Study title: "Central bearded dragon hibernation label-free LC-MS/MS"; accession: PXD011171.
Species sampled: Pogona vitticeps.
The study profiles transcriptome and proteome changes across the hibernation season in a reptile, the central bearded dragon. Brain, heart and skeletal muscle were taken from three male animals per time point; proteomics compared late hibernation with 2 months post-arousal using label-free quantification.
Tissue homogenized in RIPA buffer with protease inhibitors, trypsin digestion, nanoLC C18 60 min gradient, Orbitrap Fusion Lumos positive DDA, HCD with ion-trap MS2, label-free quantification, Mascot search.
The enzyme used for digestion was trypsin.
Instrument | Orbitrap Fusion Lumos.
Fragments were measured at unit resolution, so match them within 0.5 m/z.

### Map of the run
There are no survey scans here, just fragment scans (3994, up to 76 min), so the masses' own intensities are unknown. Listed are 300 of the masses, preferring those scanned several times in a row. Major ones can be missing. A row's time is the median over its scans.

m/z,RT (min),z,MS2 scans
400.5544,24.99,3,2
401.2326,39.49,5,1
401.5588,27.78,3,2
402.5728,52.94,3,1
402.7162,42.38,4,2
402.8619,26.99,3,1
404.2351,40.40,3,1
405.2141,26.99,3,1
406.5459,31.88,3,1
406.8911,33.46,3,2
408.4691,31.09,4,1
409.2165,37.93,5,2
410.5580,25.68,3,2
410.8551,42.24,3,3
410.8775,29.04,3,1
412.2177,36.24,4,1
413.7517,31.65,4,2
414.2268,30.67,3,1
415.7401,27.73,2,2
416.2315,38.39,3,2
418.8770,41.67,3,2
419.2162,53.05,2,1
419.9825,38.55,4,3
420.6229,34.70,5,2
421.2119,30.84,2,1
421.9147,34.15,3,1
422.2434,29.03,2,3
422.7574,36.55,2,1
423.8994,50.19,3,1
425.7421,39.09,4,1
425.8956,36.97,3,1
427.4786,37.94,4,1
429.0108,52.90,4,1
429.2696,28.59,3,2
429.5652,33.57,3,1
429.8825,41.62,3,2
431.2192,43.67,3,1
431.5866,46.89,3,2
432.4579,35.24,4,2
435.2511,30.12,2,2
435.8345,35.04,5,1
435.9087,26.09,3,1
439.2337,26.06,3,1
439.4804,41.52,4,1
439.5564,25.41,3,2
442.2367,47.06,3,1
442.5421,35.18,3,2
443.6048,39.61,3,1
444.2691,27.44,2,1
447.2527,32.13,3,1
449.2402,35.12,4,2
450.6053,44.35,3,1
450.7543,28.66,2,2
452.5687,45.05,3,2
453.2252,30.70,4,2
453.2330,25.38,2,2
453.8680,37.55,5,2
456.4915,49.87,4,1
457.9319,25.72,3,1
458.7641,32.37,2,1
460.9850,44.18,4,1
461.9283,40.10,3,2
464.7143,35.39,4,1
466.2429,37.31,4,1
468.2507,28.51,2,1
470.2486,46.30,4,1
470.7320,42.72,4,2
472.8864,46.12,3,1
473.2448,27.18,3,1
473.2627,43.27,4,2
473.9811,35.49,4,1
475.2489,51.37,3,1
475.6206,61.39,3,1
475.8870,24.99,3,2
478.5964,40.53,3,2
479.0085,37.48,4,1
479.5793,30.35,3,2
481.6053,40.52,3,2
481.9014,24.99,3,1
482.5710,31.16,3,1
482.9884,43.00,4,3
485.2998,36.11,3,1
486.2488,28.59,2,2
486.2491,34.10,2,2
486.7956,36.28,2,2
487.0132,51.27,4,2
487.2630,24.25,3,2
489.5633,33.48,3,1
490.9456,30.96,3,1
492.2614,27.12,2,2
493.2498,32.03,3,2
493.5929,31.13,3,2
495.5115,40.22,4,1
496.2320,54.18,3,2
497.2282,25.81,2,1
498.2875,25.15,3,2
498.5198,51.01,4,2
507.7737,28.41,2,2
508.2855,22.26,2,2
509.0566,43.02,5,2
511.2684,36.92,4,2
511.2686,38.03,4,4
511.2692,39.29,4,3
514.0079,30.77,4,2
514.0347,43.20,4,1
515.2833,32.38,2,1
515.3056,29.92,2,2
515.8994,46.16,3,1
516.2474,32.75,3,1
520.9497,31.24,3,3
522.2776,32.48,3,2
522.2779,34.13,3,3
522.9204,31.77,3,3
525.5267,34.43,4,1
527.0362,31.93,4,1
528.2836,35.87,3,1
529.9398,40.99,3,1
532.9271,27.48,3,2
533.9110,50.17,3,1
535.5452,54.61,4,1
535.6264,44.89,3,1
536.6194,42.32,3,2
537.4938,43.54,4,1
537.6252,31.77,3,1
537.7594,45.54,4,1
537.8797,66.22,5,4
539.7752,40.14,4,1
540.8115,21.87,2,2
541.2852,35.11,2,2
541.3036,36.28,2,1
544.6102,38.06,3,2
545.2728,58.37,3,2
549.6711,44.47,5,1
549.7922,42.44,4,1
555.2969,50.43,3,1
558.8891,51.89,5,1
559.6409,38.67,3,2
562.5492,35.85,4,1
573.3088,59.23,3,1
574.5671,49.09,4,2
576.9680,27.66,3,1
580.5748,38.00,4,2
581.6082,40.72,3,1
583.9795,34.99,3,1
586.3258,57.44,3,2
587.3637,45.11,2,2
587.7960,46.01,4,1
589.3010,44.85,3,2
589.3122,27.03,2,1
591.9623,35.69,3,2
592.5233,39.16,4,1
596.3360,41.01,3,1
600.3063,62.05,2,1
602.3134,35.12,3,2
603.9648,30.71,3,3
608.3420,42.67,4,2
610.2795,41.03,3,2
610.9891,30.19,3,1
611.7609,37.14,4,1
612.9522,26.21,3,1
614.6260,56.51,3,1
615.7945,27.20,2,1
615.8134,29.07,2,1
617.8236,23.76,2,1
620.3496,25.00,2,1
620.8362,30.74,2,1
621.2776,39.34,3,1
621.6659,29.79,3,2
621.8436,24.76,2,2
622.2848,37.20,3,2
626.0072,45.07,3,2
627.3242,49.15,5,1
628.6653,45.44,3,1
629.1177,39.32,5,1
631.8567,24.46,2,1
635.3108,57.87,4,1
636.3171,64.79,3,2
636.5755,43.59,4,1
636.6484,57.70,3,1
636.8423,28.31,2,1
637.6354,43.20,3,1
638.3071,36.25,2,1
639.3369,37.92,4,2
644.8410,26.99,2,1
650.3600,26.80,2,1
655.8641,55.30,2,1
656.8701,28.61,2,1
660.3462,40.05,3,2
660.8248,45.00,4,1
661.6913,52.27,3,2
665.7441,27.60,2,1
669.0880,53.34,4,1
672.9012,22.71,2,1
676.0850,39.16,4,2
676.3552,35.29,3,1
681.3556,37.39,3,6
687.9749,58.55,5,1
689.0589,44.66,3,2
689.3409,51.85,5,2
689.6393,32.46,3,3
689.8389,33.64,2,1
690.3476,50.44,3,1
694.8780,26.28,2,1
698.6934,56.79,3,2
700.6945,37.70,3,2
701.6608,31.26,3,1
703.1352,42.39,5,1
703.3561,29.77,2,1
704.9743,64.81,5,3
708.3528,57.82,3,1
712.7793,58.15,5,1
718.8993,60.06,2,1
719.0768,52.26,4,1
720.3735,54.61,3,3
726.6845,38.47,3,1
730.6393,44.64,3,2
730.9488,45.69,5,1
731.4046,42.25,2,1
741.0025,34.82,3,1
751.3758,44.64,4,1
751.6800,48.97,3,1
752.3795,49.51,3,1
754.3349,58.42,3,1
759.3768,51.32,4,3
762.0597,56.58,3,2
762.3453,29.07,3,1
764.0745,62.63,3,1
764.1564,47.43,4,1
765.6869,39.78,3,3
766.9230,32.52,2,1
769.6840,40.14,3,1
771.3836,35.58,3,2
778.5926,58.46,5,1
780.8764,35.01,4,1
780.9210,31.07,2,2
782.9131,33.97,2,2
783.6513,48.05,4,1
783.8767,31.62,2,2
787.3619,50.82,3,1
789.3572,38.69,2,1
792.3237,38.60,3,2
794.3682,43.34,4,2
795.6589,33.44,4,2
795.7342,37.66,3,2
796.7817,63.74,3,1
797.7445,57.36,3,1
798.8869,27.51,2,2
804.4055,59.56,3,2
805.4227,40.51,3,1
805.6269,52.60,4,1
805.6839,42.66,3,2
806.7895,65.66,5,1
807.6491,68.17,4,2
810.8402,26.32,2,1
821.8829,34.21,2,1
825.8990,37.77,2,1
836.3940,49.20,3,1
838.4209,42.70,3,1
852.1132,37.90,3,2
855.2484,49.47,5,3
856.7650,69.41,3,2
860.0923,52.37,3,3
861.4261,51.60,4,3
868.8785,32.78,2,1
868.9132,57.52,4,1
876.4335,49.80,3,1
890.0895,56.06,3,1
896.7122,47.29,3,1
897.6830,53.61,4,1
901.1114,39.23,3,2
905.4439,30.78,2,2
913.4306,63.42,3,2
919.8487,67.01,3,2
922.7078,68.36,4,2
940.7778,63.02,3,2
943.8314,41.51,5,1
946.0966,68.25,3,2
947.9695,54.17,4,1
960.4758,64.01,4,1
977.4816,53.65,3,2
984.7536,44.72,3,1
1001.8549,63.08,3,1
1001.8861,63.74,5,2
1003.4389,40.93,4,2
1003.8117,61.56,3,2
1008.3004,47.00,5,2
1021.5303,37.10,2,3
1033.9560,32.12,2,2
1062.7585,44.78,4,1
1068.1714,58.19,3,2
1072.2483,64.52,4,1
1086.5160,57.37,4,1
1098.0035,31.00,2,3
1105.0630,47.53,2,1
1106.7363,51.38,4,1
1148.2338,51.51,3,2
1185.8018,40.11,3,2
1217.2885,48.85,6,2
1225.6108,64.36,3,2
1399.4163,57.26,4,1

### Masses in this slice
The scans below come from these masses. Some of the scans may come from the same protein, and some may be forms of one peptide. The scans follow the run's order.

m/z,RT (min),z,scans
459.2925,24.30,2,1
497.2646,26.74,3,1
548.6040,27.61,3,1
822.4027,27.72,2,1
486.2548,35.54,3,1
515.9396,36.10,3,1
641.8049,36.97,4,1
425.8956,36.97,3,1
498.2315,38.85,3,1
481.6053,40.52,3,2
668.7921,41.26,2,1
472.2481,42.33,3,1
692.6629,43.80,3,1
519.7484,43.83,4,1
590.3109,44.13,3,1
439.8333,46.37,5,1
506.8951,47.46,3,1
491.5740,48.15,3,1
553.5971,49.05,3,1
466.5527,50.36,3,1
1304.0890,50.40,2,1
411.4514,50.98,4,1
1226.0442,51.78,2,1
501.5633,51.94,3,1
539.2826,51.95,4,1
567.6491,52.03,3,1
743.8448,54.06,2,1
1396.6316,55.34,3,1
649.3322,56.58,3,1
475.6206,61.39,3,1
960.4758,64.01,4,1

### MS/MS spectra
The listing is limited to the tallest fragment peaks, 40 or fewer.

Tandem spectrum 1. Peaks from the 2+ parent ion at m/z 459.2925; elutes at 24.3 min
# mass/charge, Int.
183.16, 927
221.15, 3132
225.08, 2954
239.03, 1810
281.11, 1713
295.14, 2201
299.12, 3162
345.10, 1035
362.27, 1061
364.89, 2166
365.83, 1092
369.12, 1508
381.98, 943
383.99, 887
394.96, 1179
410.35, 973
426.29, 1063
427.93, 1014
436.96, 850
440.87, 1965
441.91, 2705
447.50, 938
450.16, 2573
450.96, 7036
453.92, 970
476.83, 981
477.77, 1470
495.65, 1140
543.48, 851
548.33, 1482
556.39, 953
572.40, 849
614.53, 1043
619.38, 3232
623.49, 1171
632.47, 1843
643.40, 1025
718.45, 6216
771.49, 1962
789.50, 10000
Possible identities:
1) KAVASVSKK (prob. 99%)
Annotated peaks: 183.16: b2-NH3; 281.11: b3-H2O; 299.12: b3; 362.27: y3; 450.16: parent-H2O 2+; 548.33: y5; 556.39: b6; 619.38: y6; 643.40: b7; 718.45: y7; 771.49: b8; 789.50: y8

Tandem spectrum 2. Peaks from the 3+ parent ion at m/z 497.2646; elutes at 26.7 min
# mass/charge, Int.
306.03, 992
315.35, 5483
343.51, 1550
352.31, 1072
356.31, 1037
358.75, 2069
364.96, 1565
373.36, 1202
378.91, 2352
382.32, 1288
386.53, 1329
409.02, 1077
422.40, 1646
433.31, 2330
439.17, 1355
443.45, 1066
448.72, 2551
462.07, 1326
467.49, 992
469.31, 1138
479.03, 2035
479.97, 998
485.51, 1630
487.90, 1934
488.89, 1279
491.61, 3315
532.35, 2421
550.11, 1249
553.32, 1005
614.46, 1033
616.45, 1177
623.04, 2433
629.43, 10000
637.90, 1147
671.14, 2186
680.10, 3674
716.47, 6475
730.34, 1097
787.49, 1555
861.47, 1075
Possible identities:
1) MNKQNSASPVGKTK (prob. 99%)
Annotated peaks: 315.35: y6 2+; 352.31: b6 2+; 358.75: y7 2+; 422.40: b8-H2O 2+; 433.31: y4; 491.61: parent-H2O 3+; 532.35: y5; 616.45: b5; 623.04: y12 2+; 629.43: y6; 680.10: y13 2+; 716.47: y7; 787.49: y8; 861.47: b8

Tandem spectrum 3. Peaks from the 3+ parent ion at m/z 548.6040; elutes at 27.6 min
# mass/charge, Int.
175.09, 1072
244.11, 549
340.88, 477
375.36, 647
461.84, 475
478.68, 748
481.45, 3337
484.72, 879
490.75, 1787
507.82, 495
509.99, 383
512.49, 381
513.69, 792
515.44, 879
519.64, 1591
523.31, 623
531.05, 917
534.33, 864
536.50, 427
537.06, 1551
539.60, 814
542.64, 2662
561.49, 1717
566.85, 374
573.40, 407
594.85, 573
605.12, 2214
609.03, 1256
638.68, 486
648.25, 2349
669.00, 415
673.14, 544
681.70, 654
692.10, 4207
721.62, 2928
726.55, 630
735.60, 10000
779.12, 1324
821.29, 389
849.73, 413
Possible identities:
1) SSSSSSPYKKASSQGR (prob. 99%)
Annotated peaks: 175.09: y1 or b2; 244.11: b3-H2O; 490.75: b15 3+ or y14 3+; 523.31: b6; 534.33: y5; 542.64: parent-H2O 3+; 561.49: y10 2+; 605.12: y11 2+ or y6; 648.25: y12 2+; 692.10: y13 2+; 735.60: y14 2+ or b15 2+; 779.12: y15 2+

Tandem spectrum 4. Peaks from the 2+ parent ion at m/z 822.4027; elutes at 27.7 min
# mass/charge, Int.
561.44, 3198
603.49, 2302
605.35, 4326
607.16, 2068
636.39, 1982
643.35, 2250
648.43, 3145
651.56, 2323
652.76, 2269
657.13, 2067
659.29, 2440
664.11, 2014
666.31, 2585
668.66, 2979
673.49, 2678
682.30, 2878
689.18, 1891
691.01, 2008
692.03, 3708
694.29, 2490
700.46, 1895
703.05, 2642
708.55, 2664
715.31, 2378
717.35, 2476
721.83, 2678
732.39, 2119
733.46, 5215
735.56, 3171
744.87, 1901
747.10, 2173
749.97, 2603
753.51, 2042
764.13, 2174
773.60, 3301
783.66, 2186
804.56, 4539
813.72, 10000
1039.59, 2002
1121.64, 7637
Same neutral mass as scan 3, at another charge and at about the same time. The peaks in common include that scan's y10 2+, y12 2+ and y13 2+.
Possible identities:
1) SSSSSSPYKKASSQGR (prob. 90%)
Annotated peaks: 561.44: y10 2+; 605.35: y6; 648.43: y12 2+; 692.03: y13 2+; 733.46: y7; 735.56: y14 2+ or b15 2+; 813.72: parent-H2O 2+; 1039.59: b10; 1121.64: y10

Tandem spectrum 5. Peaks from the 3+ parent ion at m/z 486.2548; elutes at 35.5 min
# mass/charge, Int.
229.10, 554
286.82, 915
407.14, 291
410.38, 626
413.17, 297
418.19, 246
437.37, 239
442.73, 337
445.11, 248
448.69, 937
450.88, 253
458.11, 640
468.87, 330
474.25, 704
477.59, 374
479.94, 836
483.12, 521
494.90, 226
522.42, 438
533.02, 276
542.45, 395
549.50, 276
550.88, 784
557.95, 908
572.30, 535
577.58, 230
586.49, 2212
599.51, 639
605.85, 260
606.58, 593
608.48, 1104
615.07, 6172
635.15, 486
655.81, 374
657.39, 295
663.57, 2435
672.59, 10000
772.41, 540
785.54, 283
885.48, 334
Possible identities:
1) (+42.01)-ADGGAERADGRIVK (prob. 99%)
Annotated peaks: 286.82: y5 2+; 448.69: y13 3+ or y8-H2O 2+; 522.42: y9 2+; 557.95: y10 2+; 572.30: y5; 586.49: y11 2+; 615.07: y12 2+; 655.81: b13 2+; 663.57: y13-H2O 2+; 672.59: y13 2+; 885.48: b9

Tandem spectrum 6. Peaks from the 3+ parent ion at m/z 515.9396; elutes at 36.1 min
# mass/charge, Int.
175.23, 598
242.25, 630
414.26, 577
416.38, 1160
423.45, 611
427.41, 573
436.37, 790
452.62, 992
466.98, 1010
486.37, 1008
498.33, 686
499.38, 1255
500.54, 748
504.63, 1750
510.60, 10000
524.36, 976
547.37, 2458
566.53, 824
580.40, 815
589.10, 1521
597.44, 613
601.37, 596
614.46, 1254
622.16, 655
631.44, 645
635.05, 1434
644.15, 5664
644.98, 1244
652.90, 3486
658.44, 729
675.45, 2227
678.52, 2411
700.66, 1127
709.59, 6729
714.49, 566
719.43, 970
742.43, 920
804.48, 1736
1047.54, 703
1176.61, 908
Possible identities:
1) KLQEDKEQMQLR (prob. 99%)
Annotated peaks: 175.23: y1; 242.25: b2; 416.38: y3; 427.41: b7-H2O 2+; 436.37: b7 2+; 466.98: y7 2+; 499.38: b4; 524.36: y8 2+; 547.37: y4; 589.10: y9 2+; 597.44: b5-NH3; 614.46: b5; 644.15: y10-H2O 2+; 652.90: y10 2+; 658.44: y5-NH3; 675.45: y5; 700.66: y11-H2O 2+; 709.59: y11 2+; 714.49: a6; 742.43: b6; 804.48: y6; 1047.54: y8; 1176.61: y9

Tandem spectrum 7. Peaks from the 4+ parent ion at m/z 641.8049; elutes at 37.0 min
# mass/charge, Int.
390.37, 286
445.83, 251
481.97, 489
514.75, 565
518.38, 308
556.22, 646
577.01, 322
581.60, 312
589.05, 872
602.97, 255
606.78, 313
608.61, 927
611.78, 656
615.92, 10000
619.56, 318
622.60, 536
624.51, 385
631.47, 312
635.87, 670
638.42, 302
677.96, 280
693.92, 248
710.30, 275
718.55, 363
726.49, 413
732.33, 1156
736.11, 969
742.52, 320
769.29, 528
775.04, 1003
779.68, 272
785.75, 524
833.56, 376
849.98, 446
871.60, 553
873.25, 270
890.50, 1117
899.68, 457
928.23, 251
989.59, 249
Possible identities: not identified

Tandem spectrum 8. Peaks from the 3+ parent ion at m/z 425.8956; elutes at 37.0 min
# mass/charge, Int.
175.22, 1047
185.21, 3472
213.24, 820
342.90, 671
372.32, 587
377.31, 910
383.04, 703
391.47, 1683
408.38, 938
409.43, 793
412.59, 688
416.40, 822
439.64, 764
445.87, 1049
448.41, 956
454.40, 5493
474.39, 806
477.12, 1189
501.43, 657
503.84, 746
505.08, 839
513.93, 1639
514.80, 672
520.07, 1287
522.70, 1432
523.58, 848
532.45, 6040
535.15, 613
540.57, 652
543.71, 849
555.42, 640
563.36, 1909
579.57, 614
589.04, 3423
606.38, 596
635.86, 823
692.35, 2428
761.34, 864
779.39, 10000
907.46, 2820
Possible identities:
1) VIGVKSEGEMAR (prob. 99%)
Annotated peaks: 175.22: y1; 185.21: a2; 213.24: b2; 377.31: y3; 454.40: y8 2+; 503.84: y9 2+; 532.45: y10 2+; 563.36: y5; 589.04: y11 2+; 692.35: y6; 779.39: y7; 907.46: y8

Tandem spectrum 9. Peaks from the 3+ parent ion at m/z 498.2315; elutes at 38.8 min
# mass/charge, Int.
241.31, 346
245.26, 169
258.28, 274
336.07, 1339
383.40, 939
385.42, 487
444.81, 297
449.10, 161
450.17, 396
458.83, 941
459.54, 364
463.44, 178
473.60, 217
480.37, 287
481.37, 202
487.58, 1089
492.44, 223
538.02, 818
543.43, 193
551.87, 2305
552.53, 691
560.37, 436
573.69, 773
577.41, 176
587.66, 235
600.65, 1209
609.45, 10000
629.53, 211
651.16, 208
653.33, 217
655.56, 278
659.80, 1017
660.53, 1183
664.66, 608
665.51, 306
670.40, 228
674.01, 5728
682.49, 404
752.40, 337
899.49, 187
Possible identities:
1) RRQNDVFGEDEQ (prob. 99%)
Annotated peaks: 336.07: b5 2+; 385.42: b6 2+; 458.83: b7 2+; 487.58: b8 2+; 492.44: parent-H2O 3+; 551.87: b9 2+; 600.65: b10-H2O 2+ or b10-NH3 2+; 609.45: b10 2+; 653.33: b5-NH3; 659.80: y11-H2O 2+; 670.40: b5; 674.01: b11 2+; 752.40: b6-NH3

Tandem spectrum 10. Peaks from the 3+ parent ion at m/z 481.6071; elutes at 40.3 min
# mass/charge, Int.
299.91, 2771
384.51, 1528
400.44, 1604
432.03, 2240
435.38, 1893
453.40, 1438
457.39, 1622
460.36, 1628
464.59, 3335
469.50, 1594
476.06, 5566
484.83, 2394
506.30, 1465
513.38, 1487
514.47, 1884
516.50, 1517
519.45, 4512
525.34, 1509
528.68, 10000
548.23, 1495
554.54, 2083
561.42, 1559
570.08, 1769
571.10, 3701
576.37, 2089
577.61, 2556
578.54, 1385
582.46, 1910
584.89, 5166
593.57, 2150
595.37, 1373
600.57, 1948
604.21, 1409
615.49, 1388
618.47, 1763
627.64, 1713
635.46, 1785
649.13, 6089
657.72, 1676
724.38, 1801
Possible identities: no reliable match

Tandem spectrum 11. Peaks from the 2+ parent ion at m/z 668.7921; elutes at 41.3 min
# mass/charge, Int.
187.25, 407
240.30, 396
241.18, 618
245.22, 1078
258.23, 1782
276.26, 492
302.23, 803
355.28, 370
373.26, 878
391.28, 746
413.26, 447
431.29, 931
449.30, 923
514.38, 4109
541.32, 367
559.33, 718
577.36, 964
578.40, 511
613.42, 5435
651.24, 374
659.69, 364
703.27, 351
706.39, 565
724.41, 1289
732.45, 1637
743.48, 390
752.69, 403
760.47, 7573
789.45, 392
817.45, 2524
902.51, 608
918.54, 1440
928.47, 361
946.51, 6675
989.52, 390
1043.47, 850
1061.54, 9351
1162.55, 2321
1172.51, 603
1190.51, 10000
Possible identities:
1) RQNDVFGEDEQ (prob. 99%)
Annotated peaks: 258.23: y2-H2O; 276.26: y2; 373.26: y3-H2O; 391.28: y3; 514.38: b4; 559.33: y5-H2O; 577.36: y5; 613.42: b5; 706.39: y6-H2O; 724.41: y6; 732.45: a6; 743.48: b6-NH3; 760.47: b6; 789.45: a7; 817.45: b7; 918.54: a8; 928.47: b8-H2O; 946.51: b8; 1043.47: b9-H2O; 1061.54: b9; 1162.55: y10-H2O; 1172.51: b10-H2O; 1190.51: b10

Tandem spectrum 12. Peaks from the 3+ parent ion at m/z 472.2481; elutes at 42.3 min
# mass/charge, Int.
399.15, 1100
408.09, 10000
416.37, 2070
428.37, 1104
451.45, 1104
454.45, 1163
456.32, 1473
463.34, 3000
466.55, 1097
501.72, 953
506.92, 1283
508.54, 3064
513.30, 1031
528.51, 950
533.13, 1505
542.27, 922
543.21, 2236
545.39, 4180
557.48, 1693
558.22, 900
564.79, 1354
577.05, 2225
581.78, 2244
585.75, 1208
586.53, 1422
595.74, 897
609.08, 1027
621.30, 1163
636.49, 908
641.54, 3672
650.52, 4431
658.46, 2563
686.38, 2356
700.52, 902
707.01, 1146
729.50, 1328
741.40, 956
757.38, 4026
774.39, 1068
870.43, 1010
Possible identities:
1) ARAEEEALELQR (prob. 99%)
Annotated peaks: 416.37: y3; 428.37: b4; 466.55: parent-H2O 3+; 545.39: y4; 658.46: y5; 686.38: b6; 729.50: y6; 757.38: b7; 870.43: b8

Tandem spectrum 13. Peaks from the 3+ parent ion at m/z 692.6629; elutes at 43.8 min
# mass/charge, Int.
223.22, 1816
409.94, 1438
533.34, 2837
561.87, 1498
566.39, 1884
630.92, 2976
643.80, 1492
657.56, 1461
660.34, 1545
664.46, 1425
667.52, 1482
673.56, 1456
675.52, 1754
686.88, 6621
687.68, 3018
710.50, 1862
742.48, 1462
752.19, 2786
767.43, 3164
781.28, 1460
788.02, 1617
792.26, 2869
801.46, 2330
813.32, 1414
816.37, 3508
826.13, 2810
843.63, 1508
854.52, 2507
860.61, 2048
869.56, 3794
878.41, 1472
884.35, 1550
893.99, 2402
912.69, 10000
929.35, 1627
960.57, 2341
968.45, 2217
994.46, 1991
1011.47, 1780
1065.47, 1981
Possible identities:
1) RAEASWDIAEESSPRESR (prob. 90%)
Annotated peaks: 409.94: y7 2+; 630.92: y11 2+; 664.46: b12-H2O 2+; 673.56: b12 2+; 686.88: parent-H2O 3+; 781.28: y13 2+; 801.46: y7-NH3; 816.37: b7; 843.63: b15 2+; 860.61: y15 2+; 929.35: b8 or y8-H2O; 960.57: y17 2+

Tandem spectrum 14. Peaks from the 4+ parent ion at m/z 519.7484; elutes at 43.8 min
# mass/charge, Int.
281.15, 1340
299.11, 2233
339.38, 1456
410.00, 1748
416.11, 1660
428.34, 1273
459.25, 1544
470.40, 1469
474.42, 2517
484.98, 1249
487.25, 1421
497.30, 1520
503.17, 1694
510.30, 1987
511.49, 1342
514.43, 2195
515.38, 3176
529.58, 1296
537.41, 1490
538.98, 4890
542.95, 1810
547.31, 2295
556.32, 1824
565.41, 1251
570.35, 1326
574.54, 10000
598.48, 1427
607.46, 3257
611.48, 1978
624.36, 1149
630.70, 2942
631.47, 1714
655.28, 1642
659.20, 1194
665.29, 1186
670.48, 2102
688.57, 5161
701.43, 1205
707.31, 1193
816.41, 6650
Possible identities:
1) RAEASWDIAEESSPRESR (prob. 99%)
Annotated peaks: 428.34: b4; 474.42: y8 2+; 497.30: b5-H2O; 538.98: y9 2+; 547.31: y4; 565.41: b10 2+ or y10-H2O 2+; 574.54: y10 2+; 630.70: y11 2+; 688.57: y12 2+; 701.43: b6; 816.41: b7

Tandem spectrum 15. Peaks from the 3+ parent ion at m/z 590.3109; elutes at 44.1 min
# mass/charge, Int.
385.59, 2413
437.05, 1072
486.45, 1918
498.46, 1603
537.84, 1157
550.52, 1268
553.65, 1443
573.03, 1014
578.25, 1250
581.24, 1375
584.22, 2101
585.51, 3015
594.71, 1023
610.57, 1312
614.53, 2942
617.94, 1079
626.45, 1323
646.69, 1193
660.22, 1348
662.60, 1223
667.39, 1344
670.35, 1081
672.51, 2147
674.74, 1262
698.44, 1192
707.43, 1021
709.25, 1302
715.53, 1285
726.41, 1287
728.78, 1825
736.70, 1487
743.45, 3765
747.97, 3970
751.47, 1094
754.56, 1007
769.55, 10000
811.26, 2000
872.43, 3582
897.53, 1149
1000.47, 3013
Possible identities:
1) RSLEQEEQPSSPLIR (prob. 99%)
Annotated peaks: 385.59: y7 2+; 437.05: b7 2+; 486.45: b4; 498.46: y4; 585.51: y5; 614.53: b5; 672.51: y6; 726.41: b6-NH3; 743.45: b6; 769.55: y7; 872.43: b7; 897.53: y8; 1000.47: b8

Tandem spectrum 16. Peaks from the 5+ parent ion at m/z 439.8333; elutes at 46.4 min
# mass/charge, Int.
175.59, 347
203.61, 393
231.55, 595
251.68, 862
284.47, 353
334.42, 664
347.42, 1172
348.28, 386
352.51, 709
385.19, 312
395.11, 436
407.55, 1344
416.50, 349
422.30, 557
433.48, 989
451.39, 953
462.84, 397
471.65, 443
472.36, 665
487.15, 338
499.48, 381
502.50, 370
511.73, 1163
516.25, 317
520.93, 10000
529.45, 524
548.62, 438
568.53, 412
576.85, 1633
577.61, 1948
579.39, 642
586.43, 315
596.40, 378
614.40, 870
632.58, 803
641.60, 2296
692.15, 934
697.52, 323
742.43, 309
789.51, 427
Possible identities:
1) LHTVYQATELPETHRMLR (prob. 99%)
Annotated peaks: 407.55: b7 2+ or y6 2+; 433.48: b4-H2O; 451.39: b4; 576.85: y9 2+; 596.40: b5-H2O; 614.40: b5; 632.58: y10-H2O 2+; 641.60: y10 2+; 692.15: y11 2+ or b12 2+

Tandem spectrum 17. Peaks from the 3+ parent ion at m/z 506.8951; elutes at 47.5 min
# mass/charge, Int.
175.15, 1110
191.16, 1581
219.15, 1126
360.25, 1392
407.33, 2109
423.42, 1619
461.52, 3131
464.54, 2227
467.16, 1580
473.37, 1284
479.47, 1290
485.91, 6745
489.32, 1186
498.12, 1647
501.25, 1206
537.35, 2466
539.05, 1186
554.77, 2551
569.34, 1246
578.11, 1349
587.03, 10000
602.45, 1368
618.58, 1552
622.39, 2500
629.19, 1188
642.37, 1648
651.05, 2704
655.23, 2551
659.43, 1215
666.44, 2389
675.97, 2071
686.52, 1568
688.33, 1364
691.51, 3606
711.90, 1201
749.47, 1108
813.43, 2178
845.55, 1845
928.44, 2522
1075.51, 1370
Possible identities:
1) M(+15.99)AGAPFDFESM(+15.99)KR (prob. 99%)
Annotated peaks: 175.15: y1; 191.16: a2; 219.15: b2; 407.33: y6 2+; 501.25: parent-H2O 3+; 537.35: y4; 587.03: y9 2+; 622.39: y10 2+; 651.05: y11 2+; 666.44: y5; 686.52: y12 2+; 688.33: b7-H2O; 813.43: y6; 928.44: y7; 1075.51: y8

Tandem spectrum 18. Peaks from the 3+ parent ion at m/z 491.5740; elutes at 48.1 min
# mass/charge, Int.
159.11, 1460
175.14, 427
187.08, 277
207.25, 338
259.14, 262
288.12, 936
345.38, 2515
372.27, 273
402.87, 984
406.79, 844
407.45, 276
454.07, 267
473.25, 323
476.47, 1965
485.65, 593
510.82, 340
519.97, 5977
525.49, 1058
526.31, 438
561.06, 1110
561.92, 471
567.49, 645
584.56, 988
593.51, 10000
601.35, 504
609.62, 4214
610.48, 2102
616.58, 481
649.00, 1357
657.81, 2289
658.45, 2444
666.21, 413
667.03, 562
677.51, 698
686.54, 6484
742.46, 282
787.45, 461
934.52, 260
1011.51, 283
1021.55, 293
Possible identities:
1) TGEFSFDASTVRR (prob. 99%)
Annotated peaks: 159.11: b2; 175.14: y1; 288.12: b3; 345.38: y6 2+; 402.87: y7 2+; 476.47: y8 2+; 485.65: parent-H2O 3+; 510.82: y9-H2O 2+; 519.97: y9 2+; 584.56: y10-H2O 2+; 593.51: y10 2+; 601.35: y5-NH3; 649.00: y11-H2O 2+; 657.81: y11 2+; 677.51: y12-H2O 2+; 686.54: y12 2+; 787.45: y7-NH3; 934.52: y8-NH3; 1021.55: y9-NH3

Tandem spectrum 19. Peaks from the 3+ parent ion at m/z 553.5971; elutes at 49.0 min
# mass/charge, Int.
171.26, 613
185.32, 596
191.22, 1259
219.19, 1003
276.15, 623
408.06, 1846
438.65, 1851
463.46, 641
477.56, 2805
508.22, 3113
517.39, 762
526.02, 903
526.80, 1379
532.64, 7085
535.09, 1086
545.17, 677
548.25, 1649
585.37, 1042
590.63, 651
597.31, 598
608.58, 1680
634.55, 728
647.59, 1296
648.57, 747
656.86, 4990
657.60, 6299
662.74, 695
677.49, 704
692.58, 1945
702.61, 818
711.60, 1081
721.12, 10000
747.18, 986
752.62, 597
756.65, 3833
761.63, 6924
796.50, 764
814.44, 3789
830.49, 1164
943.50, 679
Against scan 17, this peptide measures about 140.11 Da heavier. The peaks in common include scan 17's b2. Moved by the same mass, divided by the ion's charge: that scan's y4 to 677.49 (y5 here), y6 2+ to 477.56 (y7 2+ here), y9 2+ to 656.86 (y10 2+ here), y10 2+ to 692.58 (y11 2+ here), y11 2+ to 721.12 (y12 2+ here).
Possible identities:
1) M(+15.99)AGAPFDFESMKRR (prob. 99%)
Annotated peaks: 191.22: a2; 219.19: b2; 276.15: b3; 438.65: y10 3+; 477.56: y7 2+; 535.09: y8 2+ or b10 2+; 608.58: y9 2+; 656.86: y10 2+; 677.49: y5; 692.58: y11 2+; 721.12: y12 2+; 756.65: y13 2+

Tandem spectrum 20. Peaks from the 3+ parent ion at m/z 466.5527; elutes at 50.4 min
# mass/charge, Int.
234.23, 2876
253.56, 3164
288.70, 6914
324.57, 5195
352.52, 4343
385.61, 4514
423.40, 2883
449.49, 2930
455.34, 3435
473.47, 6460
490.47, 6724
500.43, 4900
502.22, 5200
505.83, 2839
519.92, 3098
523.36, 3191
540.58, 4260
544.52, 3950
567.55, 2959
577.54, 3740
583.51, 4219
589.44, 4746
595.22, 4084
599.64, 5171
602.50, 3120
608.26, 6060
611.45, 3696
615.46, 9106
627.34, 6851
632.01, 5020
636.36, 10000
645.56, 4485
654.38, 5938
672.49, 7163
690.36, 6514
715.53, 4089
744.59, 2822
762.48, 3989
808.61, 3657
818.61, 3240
Possible identities:
1) RNDSYFDDIPR (prob. 99%)
Annotated peaks: 500.43: y4; 615.46: y5; 636.36: b5; 744.59: y6-H2O; 762.48: y6

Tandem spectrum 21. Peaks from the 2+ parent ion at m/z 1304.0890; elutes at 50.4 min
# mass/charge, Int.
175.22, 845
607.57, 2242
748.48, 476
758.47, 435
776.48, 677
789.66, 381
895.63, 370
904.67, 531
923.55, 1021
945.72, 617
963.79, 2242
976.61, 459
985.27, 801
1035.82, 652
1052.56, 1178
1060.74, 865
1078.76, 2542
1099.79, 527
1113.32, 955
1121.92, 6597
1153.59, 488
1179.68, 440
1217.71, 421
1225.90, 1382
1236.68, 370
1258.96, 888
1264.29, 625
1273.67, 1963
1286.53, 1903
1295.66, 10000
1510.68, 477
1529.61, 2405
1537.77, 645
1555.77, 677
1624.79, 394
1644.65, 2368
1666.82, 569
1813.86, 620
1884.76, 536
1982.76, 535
Possible identities:
1) SYDATTHFETTC(+57.02)DDIKDIYRR (prob. 99%)
Annotated peaks: 175.22: y1; 607.57: y4; 748.48: a7; 758.47: b7-H2O; 776.48: b7; 895.63: a8; 923.55: b8; 945.72: y7-H2O; 963.79: y7; 985.27: y15 2+; 1035.82: y16 2+; 1052.56: b9; 1060.74: y8-H2O; 1078.76: y8; 1121.92: y18 2+; 1153.59: b10; 1236.68: b11-H2O; 1529.61: b13; 1537.77: y12-H2O; 1555.77: y12; 1644.65: b14; 1666.82: y13-H2O; 1813.86: y14-H2O; 1982.76: b17-H2O

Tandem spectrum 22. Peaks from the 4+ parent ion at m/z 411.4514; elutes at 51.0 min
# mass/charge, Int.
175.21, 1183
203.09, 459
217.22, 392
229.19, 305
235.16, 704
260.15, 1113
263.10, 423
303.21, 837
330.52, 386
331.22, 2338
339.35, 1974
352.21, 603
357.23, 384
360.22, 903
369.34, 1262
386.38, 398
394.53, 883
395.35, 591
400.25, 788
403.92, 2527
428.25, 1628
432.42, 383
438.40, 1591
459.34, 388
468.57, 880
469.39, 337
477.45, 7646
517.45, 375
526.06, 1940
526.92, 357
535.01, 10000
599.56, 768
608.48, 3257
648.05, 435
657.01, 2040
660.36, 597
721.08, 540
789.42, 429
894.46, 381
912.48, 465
Compared with scan 19, the neutral mass is about 15.99 Da lighter. The peaks in common include that scan's y7 2+, y9 2+, y10 3+ and y12 2+. Shifted by that mass: that scan's b2 to 203.09, b3 to 260.15.
Possible identities:
1) MAGAPFDFESMKRR (prob. 99%)
Annotated peaks: 175.21: y1; 203.09: b2; 260.15: b3; 303.21: a4; 331.22: y2 or b4; 339.35: y5 2+; 403.92: y6 2+; 428.25: b5; 438.40: y10 3+; 459.34: y3; 477.45: y7 2+; 535.01: y8 2+; 608.48: y9 2+; 657.01: y10 2+ or b12 2+; 660.36: y5-NH3; 721.08: y12 2+; 789.42: y6-NH3

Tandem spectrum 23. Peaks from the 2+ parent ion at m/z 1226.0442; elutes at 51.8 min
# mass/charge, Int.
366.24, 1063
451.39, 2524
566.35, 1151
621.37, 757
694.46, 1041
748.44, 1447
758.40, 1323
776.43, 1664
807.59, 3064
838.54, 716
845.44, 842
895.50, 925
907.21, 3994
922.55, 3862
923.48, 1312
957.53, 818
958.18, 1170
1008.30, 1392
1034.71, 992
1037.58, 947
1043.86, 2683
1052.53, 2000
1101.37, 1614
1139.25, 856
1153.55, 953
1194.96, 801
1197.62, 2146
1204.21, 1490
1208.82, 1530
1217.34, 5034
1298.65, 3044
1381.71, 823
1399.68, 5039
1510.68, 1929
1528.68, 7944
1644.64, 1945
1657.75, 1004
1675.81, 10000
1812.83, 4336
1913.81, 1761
Against scan 21, this peptide measures about 156.09 Da lighter. Recurring here: scan 21's b7, b8, b9, b10 and b14. Moved by the same mass, divided by the ion's charge: that scan's y4 to 451.39 (y3 here), y7 to 807.59 (y6 here), y8 to 922.55 (y7 here), y12 to 1399.68 (y11 here), y15 2+ to 907.21 (y14 2+ here).
Possible identities:
1) SYDATTHFETTC(+57.02)DDIKDIYR (prob. 99%)
Annotated peaks: 366.24: b3; 451.39: y3; 566.35: y4; 621.37: b6-H2O; 694.46: y5; 748.44: a7; 758.40: b7-H2O; 776.43: b7; 807.59: y6; 838.54: y13 2+; 895.50: a8; 907.21: y14 2+; 922.55: y7; 923.48: b8; 957.53: y15 2+; 1008.30: y16 2+; 1034.71: y17-H2O 2+; 1037.58: y8; 1043.86: y17 2+; 1052.53: b9; 1101.37: y18 2+; 1139.25: b19 2+; 1153.55: b10; 1197.62: y9; 1217.34: parent-H2O 2+; 1298.65: y10; 1381.71: y11-H2O; 1399.68: y11; 1510.68: y12-H2O; 1528.68: y12; 1644.64: b14; 1657.75: y13-H2O; 1675.81: y13; 1812.83: y14; 1913.81: y15

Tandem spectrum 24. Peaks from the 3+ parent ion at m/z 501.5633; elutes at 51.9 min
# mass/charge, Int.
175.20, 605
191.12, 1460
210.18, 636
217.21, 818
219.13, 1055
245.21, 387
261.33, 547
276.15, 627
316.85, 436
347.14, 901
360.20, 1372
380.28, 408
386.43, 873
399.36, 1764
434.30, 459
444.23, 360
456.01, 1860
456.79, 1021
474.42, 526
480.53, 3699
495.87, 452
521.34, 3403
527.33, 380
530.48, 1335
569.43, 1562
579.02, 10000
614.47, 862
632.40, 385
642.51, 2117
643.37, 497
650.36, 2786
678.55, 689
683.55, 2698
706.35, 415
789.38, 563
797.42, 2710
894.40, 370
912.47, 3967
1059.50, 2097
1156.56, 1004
Relative to scan 17, this peptide measures about 16.00 Da lighter. The peaks in common include that scan's b2 and y1. Shifted by that mass, divided by the ion's charge: that scan's y4 to 521.34, y5 to 650.36, y6 to 797.42, y6 2+ to 399.36, y7 to 912.47.
Possible identities:
1) M(+15.99)AGAPFDFESMKR (prob. 99%)
Annotated peaks: 175.20: y1; 191.12: a2; 219.13: b2; 261.33: y4 2+; 276.15: b3; 347.14: b4; 386.43: y9 3+; 399.36: y6 2+; 434.30: y3; 444.23: b5; 495.87: parent-H2O 3+; 521.34: y4; 530.48: y8 2+; 579.02: y9 2+; 614.47: y10 2+; 632.40: y5-H2O; 650.36: y5; 678.55: y12 2+; 706.35: b7; 797.42: y6; 894.40: y7-H2O; 912.47: y7; 1059.50: y8; 1156.56: y9

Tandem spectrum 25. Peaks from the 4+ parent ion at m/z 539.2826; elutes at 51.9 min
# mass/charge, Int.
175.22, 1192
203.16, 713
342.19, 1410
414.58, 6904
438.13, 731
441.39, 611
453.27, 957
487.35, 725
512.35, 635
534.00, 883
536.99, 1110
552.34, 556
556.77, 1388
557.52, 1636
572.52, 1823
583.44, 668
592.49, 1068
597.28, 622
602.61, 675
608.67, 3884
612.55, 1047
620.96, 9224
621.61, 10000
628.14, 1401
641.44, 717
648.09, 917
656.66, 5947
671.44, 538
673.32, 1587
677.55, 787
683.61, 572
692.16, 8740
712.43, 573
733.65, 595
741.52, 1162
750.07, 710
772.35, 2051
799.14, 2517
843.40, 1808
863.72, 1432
Possible identities:
1) AMEPEDVAAPAVWRQSLRK (prob. 99%)
Annotated peaks: 175.22: a2; 203.16: b2; 414.58: y10 3+; 438.13: y11 3+; 487.35: y7 2+; 536.99: y8 2+; 572.52: y9 2+; 608.67: y16 3+; 620.96: y10 2+; 656.66: y11 2+; 673.32: b6; 692.16: y12 2+; 741.52: y13 2+; 772.35: b7; 799.14: y14 2+; 843.40: b8; 863.72: y15 2+

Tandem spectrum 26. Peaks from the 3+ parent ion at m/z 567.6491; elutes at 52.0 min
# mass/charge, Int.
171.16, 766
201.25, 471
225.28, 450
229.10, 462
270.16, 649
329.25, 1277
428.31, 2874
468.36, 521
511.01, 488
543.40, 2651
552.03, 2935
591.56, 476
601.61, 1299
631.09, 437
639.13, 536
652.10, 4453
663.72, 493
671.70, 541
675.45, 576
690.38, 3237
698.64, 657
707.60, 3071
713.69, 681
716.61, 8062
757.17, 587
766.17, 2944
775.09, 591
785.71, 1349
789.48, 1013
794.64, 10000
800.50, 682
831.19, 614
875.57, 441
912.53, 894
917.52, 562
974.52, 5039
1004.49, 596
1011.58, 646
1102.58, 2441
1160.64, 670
Possible identities:
1) LGVETVKGQVFDVGPR (prob. 99%)
Annotated peaks: 171.16: b2; 270.16: b3; 329.25: y3; 428.31: y4; 511.01: y14 3+; 543.40: y5; 552.03: y10 2+; 601.61: y11 2+; 652.10: y12 2+; 690.38: y6; 707.60: y13-H2O 2+; 716.61: y13 2+; 766.17: y14 2+; 785.71: y15-H2O 2+; 789.48: y7; 794.64: y15 2+; 912.53: b9; 917.52: y8; 974.52: y9; 1011.58: b10; 1102.58: y10

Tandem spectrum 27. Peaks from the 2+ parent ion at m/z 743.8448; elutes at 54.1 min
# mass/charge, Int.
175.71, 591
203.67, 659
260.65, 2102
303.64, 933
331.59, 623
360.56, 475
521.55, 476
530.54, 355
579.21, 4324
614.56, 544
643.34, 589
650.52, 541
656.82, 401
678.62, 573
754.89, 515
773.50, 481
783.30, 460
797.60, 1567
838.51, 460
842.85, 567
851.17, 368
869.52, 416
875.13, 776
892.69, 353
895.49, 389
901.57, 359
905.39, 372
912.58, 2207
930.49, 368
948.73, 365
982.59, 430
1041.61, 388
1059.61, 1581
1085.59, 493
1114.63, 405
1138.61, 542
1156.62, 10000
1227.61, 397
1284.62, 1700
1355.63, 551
Against scan 24, the neutral mass is about 15.99 Da lighter. Recurring here: scan 24's y6, y7, y8, y8 2+, y9, y9 2+, y10 2+ and y12 2+.
Possible identities:
1) MAGAPFDFESMKR (prob. 99%)
Annotated peaks: 303.64: y2; 521.55: y4; 530.54: y8 2+; 579.21: y9 2+; 614.56: y10 2+; 650.52: y5; 678.62: y12 2+; 797.60: y6; 895.49: y7-NH3; 912.58: y7; 948.73: b9-H2O; 1041.61: y8-H2O; 1059.61: y8; 1138.61: y9-H2O; 1156.62: y9; 1227.61: y10; 1284.62: y11; 1355.63: y12

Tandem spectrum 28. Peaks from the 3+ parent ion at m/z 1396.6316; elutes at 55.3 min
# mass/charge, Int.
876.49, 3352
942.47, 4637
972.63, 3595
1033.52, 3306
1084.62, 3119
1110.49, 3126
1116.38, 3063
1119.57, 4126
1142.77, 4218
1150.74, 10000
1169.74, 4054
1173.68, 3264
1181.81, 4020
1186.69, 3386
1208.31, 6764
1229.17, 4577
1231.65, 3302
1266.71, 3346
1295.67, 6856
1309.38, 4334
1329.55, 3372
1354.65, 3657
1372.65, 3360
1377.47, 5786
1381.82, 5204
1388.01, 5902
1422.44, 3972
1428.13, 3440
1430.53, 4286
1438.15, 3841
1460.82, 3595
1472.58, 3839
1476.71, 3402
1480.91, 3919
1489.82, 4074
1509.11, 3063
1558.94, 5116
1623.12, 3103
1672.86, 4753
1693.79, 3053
Possible identities:
1) HAYTEELGAVGGAC(+57.02)LEDDTSTSRLDEDSEHPPMILRTD (prob. 60%)
Annotated peaks: 942.47: y8; 1150.74: y20 2+; 1208.31: y21 2+; 1295.67: y11; 1672.86: y31 2+

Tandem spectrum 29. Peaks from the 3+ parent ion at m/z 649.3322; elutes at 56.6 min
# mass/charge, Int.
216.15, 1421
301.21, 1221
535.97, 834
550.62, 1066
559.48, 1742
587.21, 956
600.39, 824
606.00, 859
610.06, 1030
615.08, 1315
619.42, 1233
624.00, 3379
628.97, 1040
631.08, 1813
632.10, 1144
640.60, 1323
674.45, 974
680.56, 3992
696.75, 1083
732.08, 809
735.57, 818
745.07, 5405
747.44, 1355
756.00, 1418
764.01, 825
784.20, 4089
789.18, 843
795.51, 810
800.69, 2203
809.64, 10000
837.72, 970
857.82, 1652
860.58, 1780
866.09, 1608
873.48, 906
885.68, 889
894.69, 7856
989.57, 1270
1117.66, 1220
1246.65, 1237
Possible identities:
1) SAGLEEIEQELTTKQGGR (prob. 99%)
Annotated peaks: 216.15: b3; 301.21: a4; 559.48: y10 2+; 587.21: b6; 600.39: b11 2+; 624.00: y11 2+; 680.56: y12 2+; 745.07: y13 2+; 747.44: y7; 809.64: y14 2+; 860.58: y8; 866.09: y15 2+; 885.68: y16-H2O 2+; 894.69: y16 2+; 989.57: y9; 1117.66: y10; 1246.65: y11

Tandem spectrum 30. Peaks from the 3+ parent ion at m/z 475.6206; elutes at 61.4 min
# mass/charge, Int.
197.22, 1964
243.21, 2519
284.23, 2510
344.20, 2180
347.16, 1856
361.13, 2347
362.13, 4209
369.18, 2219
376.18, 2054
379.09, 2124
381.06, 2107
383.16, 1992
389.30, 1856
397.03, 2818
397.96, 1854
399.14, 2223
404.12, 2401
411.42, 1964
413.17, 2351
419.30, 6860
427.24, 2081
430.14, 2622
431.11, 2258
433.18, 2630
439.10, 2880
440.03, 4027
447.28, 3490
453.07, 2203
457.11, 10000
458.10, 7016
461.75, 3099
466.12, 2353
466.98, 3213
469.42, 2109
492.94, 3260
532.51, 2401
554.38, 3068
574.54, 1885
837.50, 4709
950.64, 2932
Possible identities:
1) KRGLVPADILTEI (prob. 90%)
Annotated peaks: 243.21: y2-H2O; 344.20: y3-H2O; 362.13: y3; 419.30: b8 2+; 466.98: b9-H2O 2+; 532.51: b10 2+; 554.38: b5; 837.50: b8; 950.64: b9

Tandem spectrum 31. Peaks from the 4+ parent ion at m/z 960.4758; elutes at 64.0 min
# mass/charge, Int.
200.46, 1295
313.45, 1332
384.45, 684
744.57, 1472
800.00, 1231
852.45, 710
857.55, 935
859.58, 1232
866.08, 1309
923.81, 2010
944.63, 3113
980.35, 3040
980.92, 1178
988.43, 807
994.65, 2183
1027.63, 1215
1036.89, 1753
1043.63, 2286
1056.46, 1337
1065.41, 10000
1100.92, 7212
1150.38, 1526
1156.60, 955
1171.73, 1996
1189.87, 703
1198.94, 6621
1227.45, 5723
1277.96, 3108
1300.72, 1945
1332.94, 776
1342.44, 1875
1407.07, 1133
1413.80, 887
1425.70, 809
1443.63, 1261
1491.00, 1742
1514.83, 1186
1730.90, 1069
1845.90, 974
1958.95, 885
Possible identities:
1) AQLASWSDPAEETGPVAGILDTDTLEKVSITEAMHR (prob. 99%)
Annotated peaks: 200.46: b2; 313.45: b3; 384.45: b4; 744.57: y6 or b7; 852.45: y24 3+; 857.55: y7; 859.58: b8; 866.08: y15 2+; 923.81: y16 2+; 944.63: y8; 980.35: y17 2+; 988.43: y28-H2O 3+ or b20-H2O 2+; 994.65: y28 3+; 1027.63: b10; 1036.89: y18 2+; 1043.63: y9; 1065.41: y19 2+; 1100.92: y20 2+; 1150.38: y21 2+; 1156.60: b11; 1171.73: y10; 1189.87: y22-H2O 2+; 1198.94: y22 2+; 1227.45: y23 2+; 1277.96: y24 2+; 1300.72: y11; 1342.44: y25 2+; 1407.07: y26 2+; 1413.80: y12; 1425.70: b14-H2O; 1443.63: b14; 1491.00: y28 2+; 1514.83: y13; 1730.90: y15; 1845.90: y16; 1958.95: y17

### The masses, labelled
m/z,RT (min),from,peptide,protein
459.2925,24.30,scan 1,KAVASVSKK,SUCLG2
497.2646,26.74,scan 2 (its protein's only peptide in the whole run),MNKQNSASPVGKTK,MINK1 (rests on one peptide)
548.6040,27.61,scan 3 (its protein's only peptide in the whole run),SSSSSSPYKKASSQGR,FAM163B (rests on one peptide)
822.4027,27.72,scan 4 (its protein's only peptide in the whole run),SSSSSSPYKKASSQGR,FAM163B (rests on one peptide)
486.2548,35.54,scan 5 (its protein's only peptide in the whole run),(+42.01)-ADGGAERADGRIVK,PSMD12 (rests on one peptide)
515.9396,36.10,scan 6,KLQEDKEQMQLR,PLEC
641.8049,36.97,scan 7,unknown,-
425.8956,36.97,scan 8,VIGVKSEGEMAR,GDI1
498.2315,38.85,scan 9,RRQNDVFGEDEQ,GDI1
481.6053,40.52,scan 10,unknown,-
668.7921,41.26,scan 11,RQNDVFGEDEQ,GDI1
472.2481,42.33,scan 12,ARAEEEALELQR,PLEC
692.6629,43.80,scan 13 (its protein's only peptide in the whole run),RAEASWDIAEESSPRESR,CARMIL3 (rests on one peptide)
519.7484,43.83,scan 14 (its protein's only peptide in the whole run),RAEASWDIAEESSPRESR,CARMIL3 (rests on one peptide)
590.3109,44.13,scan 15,RSLEQEEQPSSPLIR,SAMD14
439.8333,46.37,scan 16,LHTVYQATELPETHRMLR,ACADS
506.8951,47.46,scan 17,M(+15.99)AGAPFDFESM(+15.99)KR,GDI1
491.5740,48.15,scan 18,TGEFSFDASTVRR,SAMD14
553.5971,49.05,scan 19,M(+15.99)AGAPFDFESMKRR,GDI1
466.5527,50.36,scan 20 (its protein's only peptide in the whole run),RNDSYFDDIPR,ANKS1B (rests on one peptide)
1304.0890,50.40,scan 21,SYDATTHFETTC(+57.02)DDIKDIYRR,GDI1
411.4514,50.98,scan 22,MAGAPFDFESMKRR,GDI1
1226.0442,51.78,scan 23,SYDATTHFETTC(+57.02)DDIKDIYR,GDI1
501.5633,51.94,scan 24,M(+15.99)AGAPFDFESMKR,GDI1
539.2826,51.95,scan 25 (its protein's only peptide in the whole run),AMEPEDVAAPAVWRQSLRK,PPP1R12C (rests on one peptide)
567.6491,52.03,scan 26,LGVETVKGQVFDVGPR,MAPK3
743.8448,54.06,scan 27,MAGAPFDFESMKR,GDI1
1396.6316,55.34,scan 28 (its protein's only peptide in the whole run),HAYTEELGAVGGAC(+57.02)LEDDTSTSRLDEDSEHPPMILRTD (uncertain),"WIPI2, if the peptide is right (rests on one peptide)"
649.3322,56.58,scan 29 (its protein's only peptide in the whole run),SAGLEEIEQELTTKQGGR,BCAS3 (rests on one peptide)
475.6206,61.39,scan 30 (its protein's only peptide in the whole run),KRGLVPADILTEI,STAC2 (rests on one peptide)
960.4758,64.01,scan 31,AQLASWSDPAEETGPVAGILDTDTLEKVSITEAMHR,PLEC

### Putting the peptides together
- Scans 6, 12 and 31: 3 peptides of Plectin isoform X1 (PLEC, A0A6J0ULI9). These scans cover residues 1529-1540, 2490-2501 and 4421-4456 of its 4731 residues.
- Scans 8, 9, 11, 17, 19, 21, 22, 23, 24 and 27: 7 peptides of Rab GDP dissociation inhibitor (GDI1, A0A6J0TM46). These scans cover residues 265-276 and 403-447 of its 447 residues.
- Scans 15 and 18: 2 peptides of Sterile alpha motif domain-containing protein 14 isoform X1 (SAMD14, A0A6J0TN87). These scans cover residues 101-127 of its 420 residues.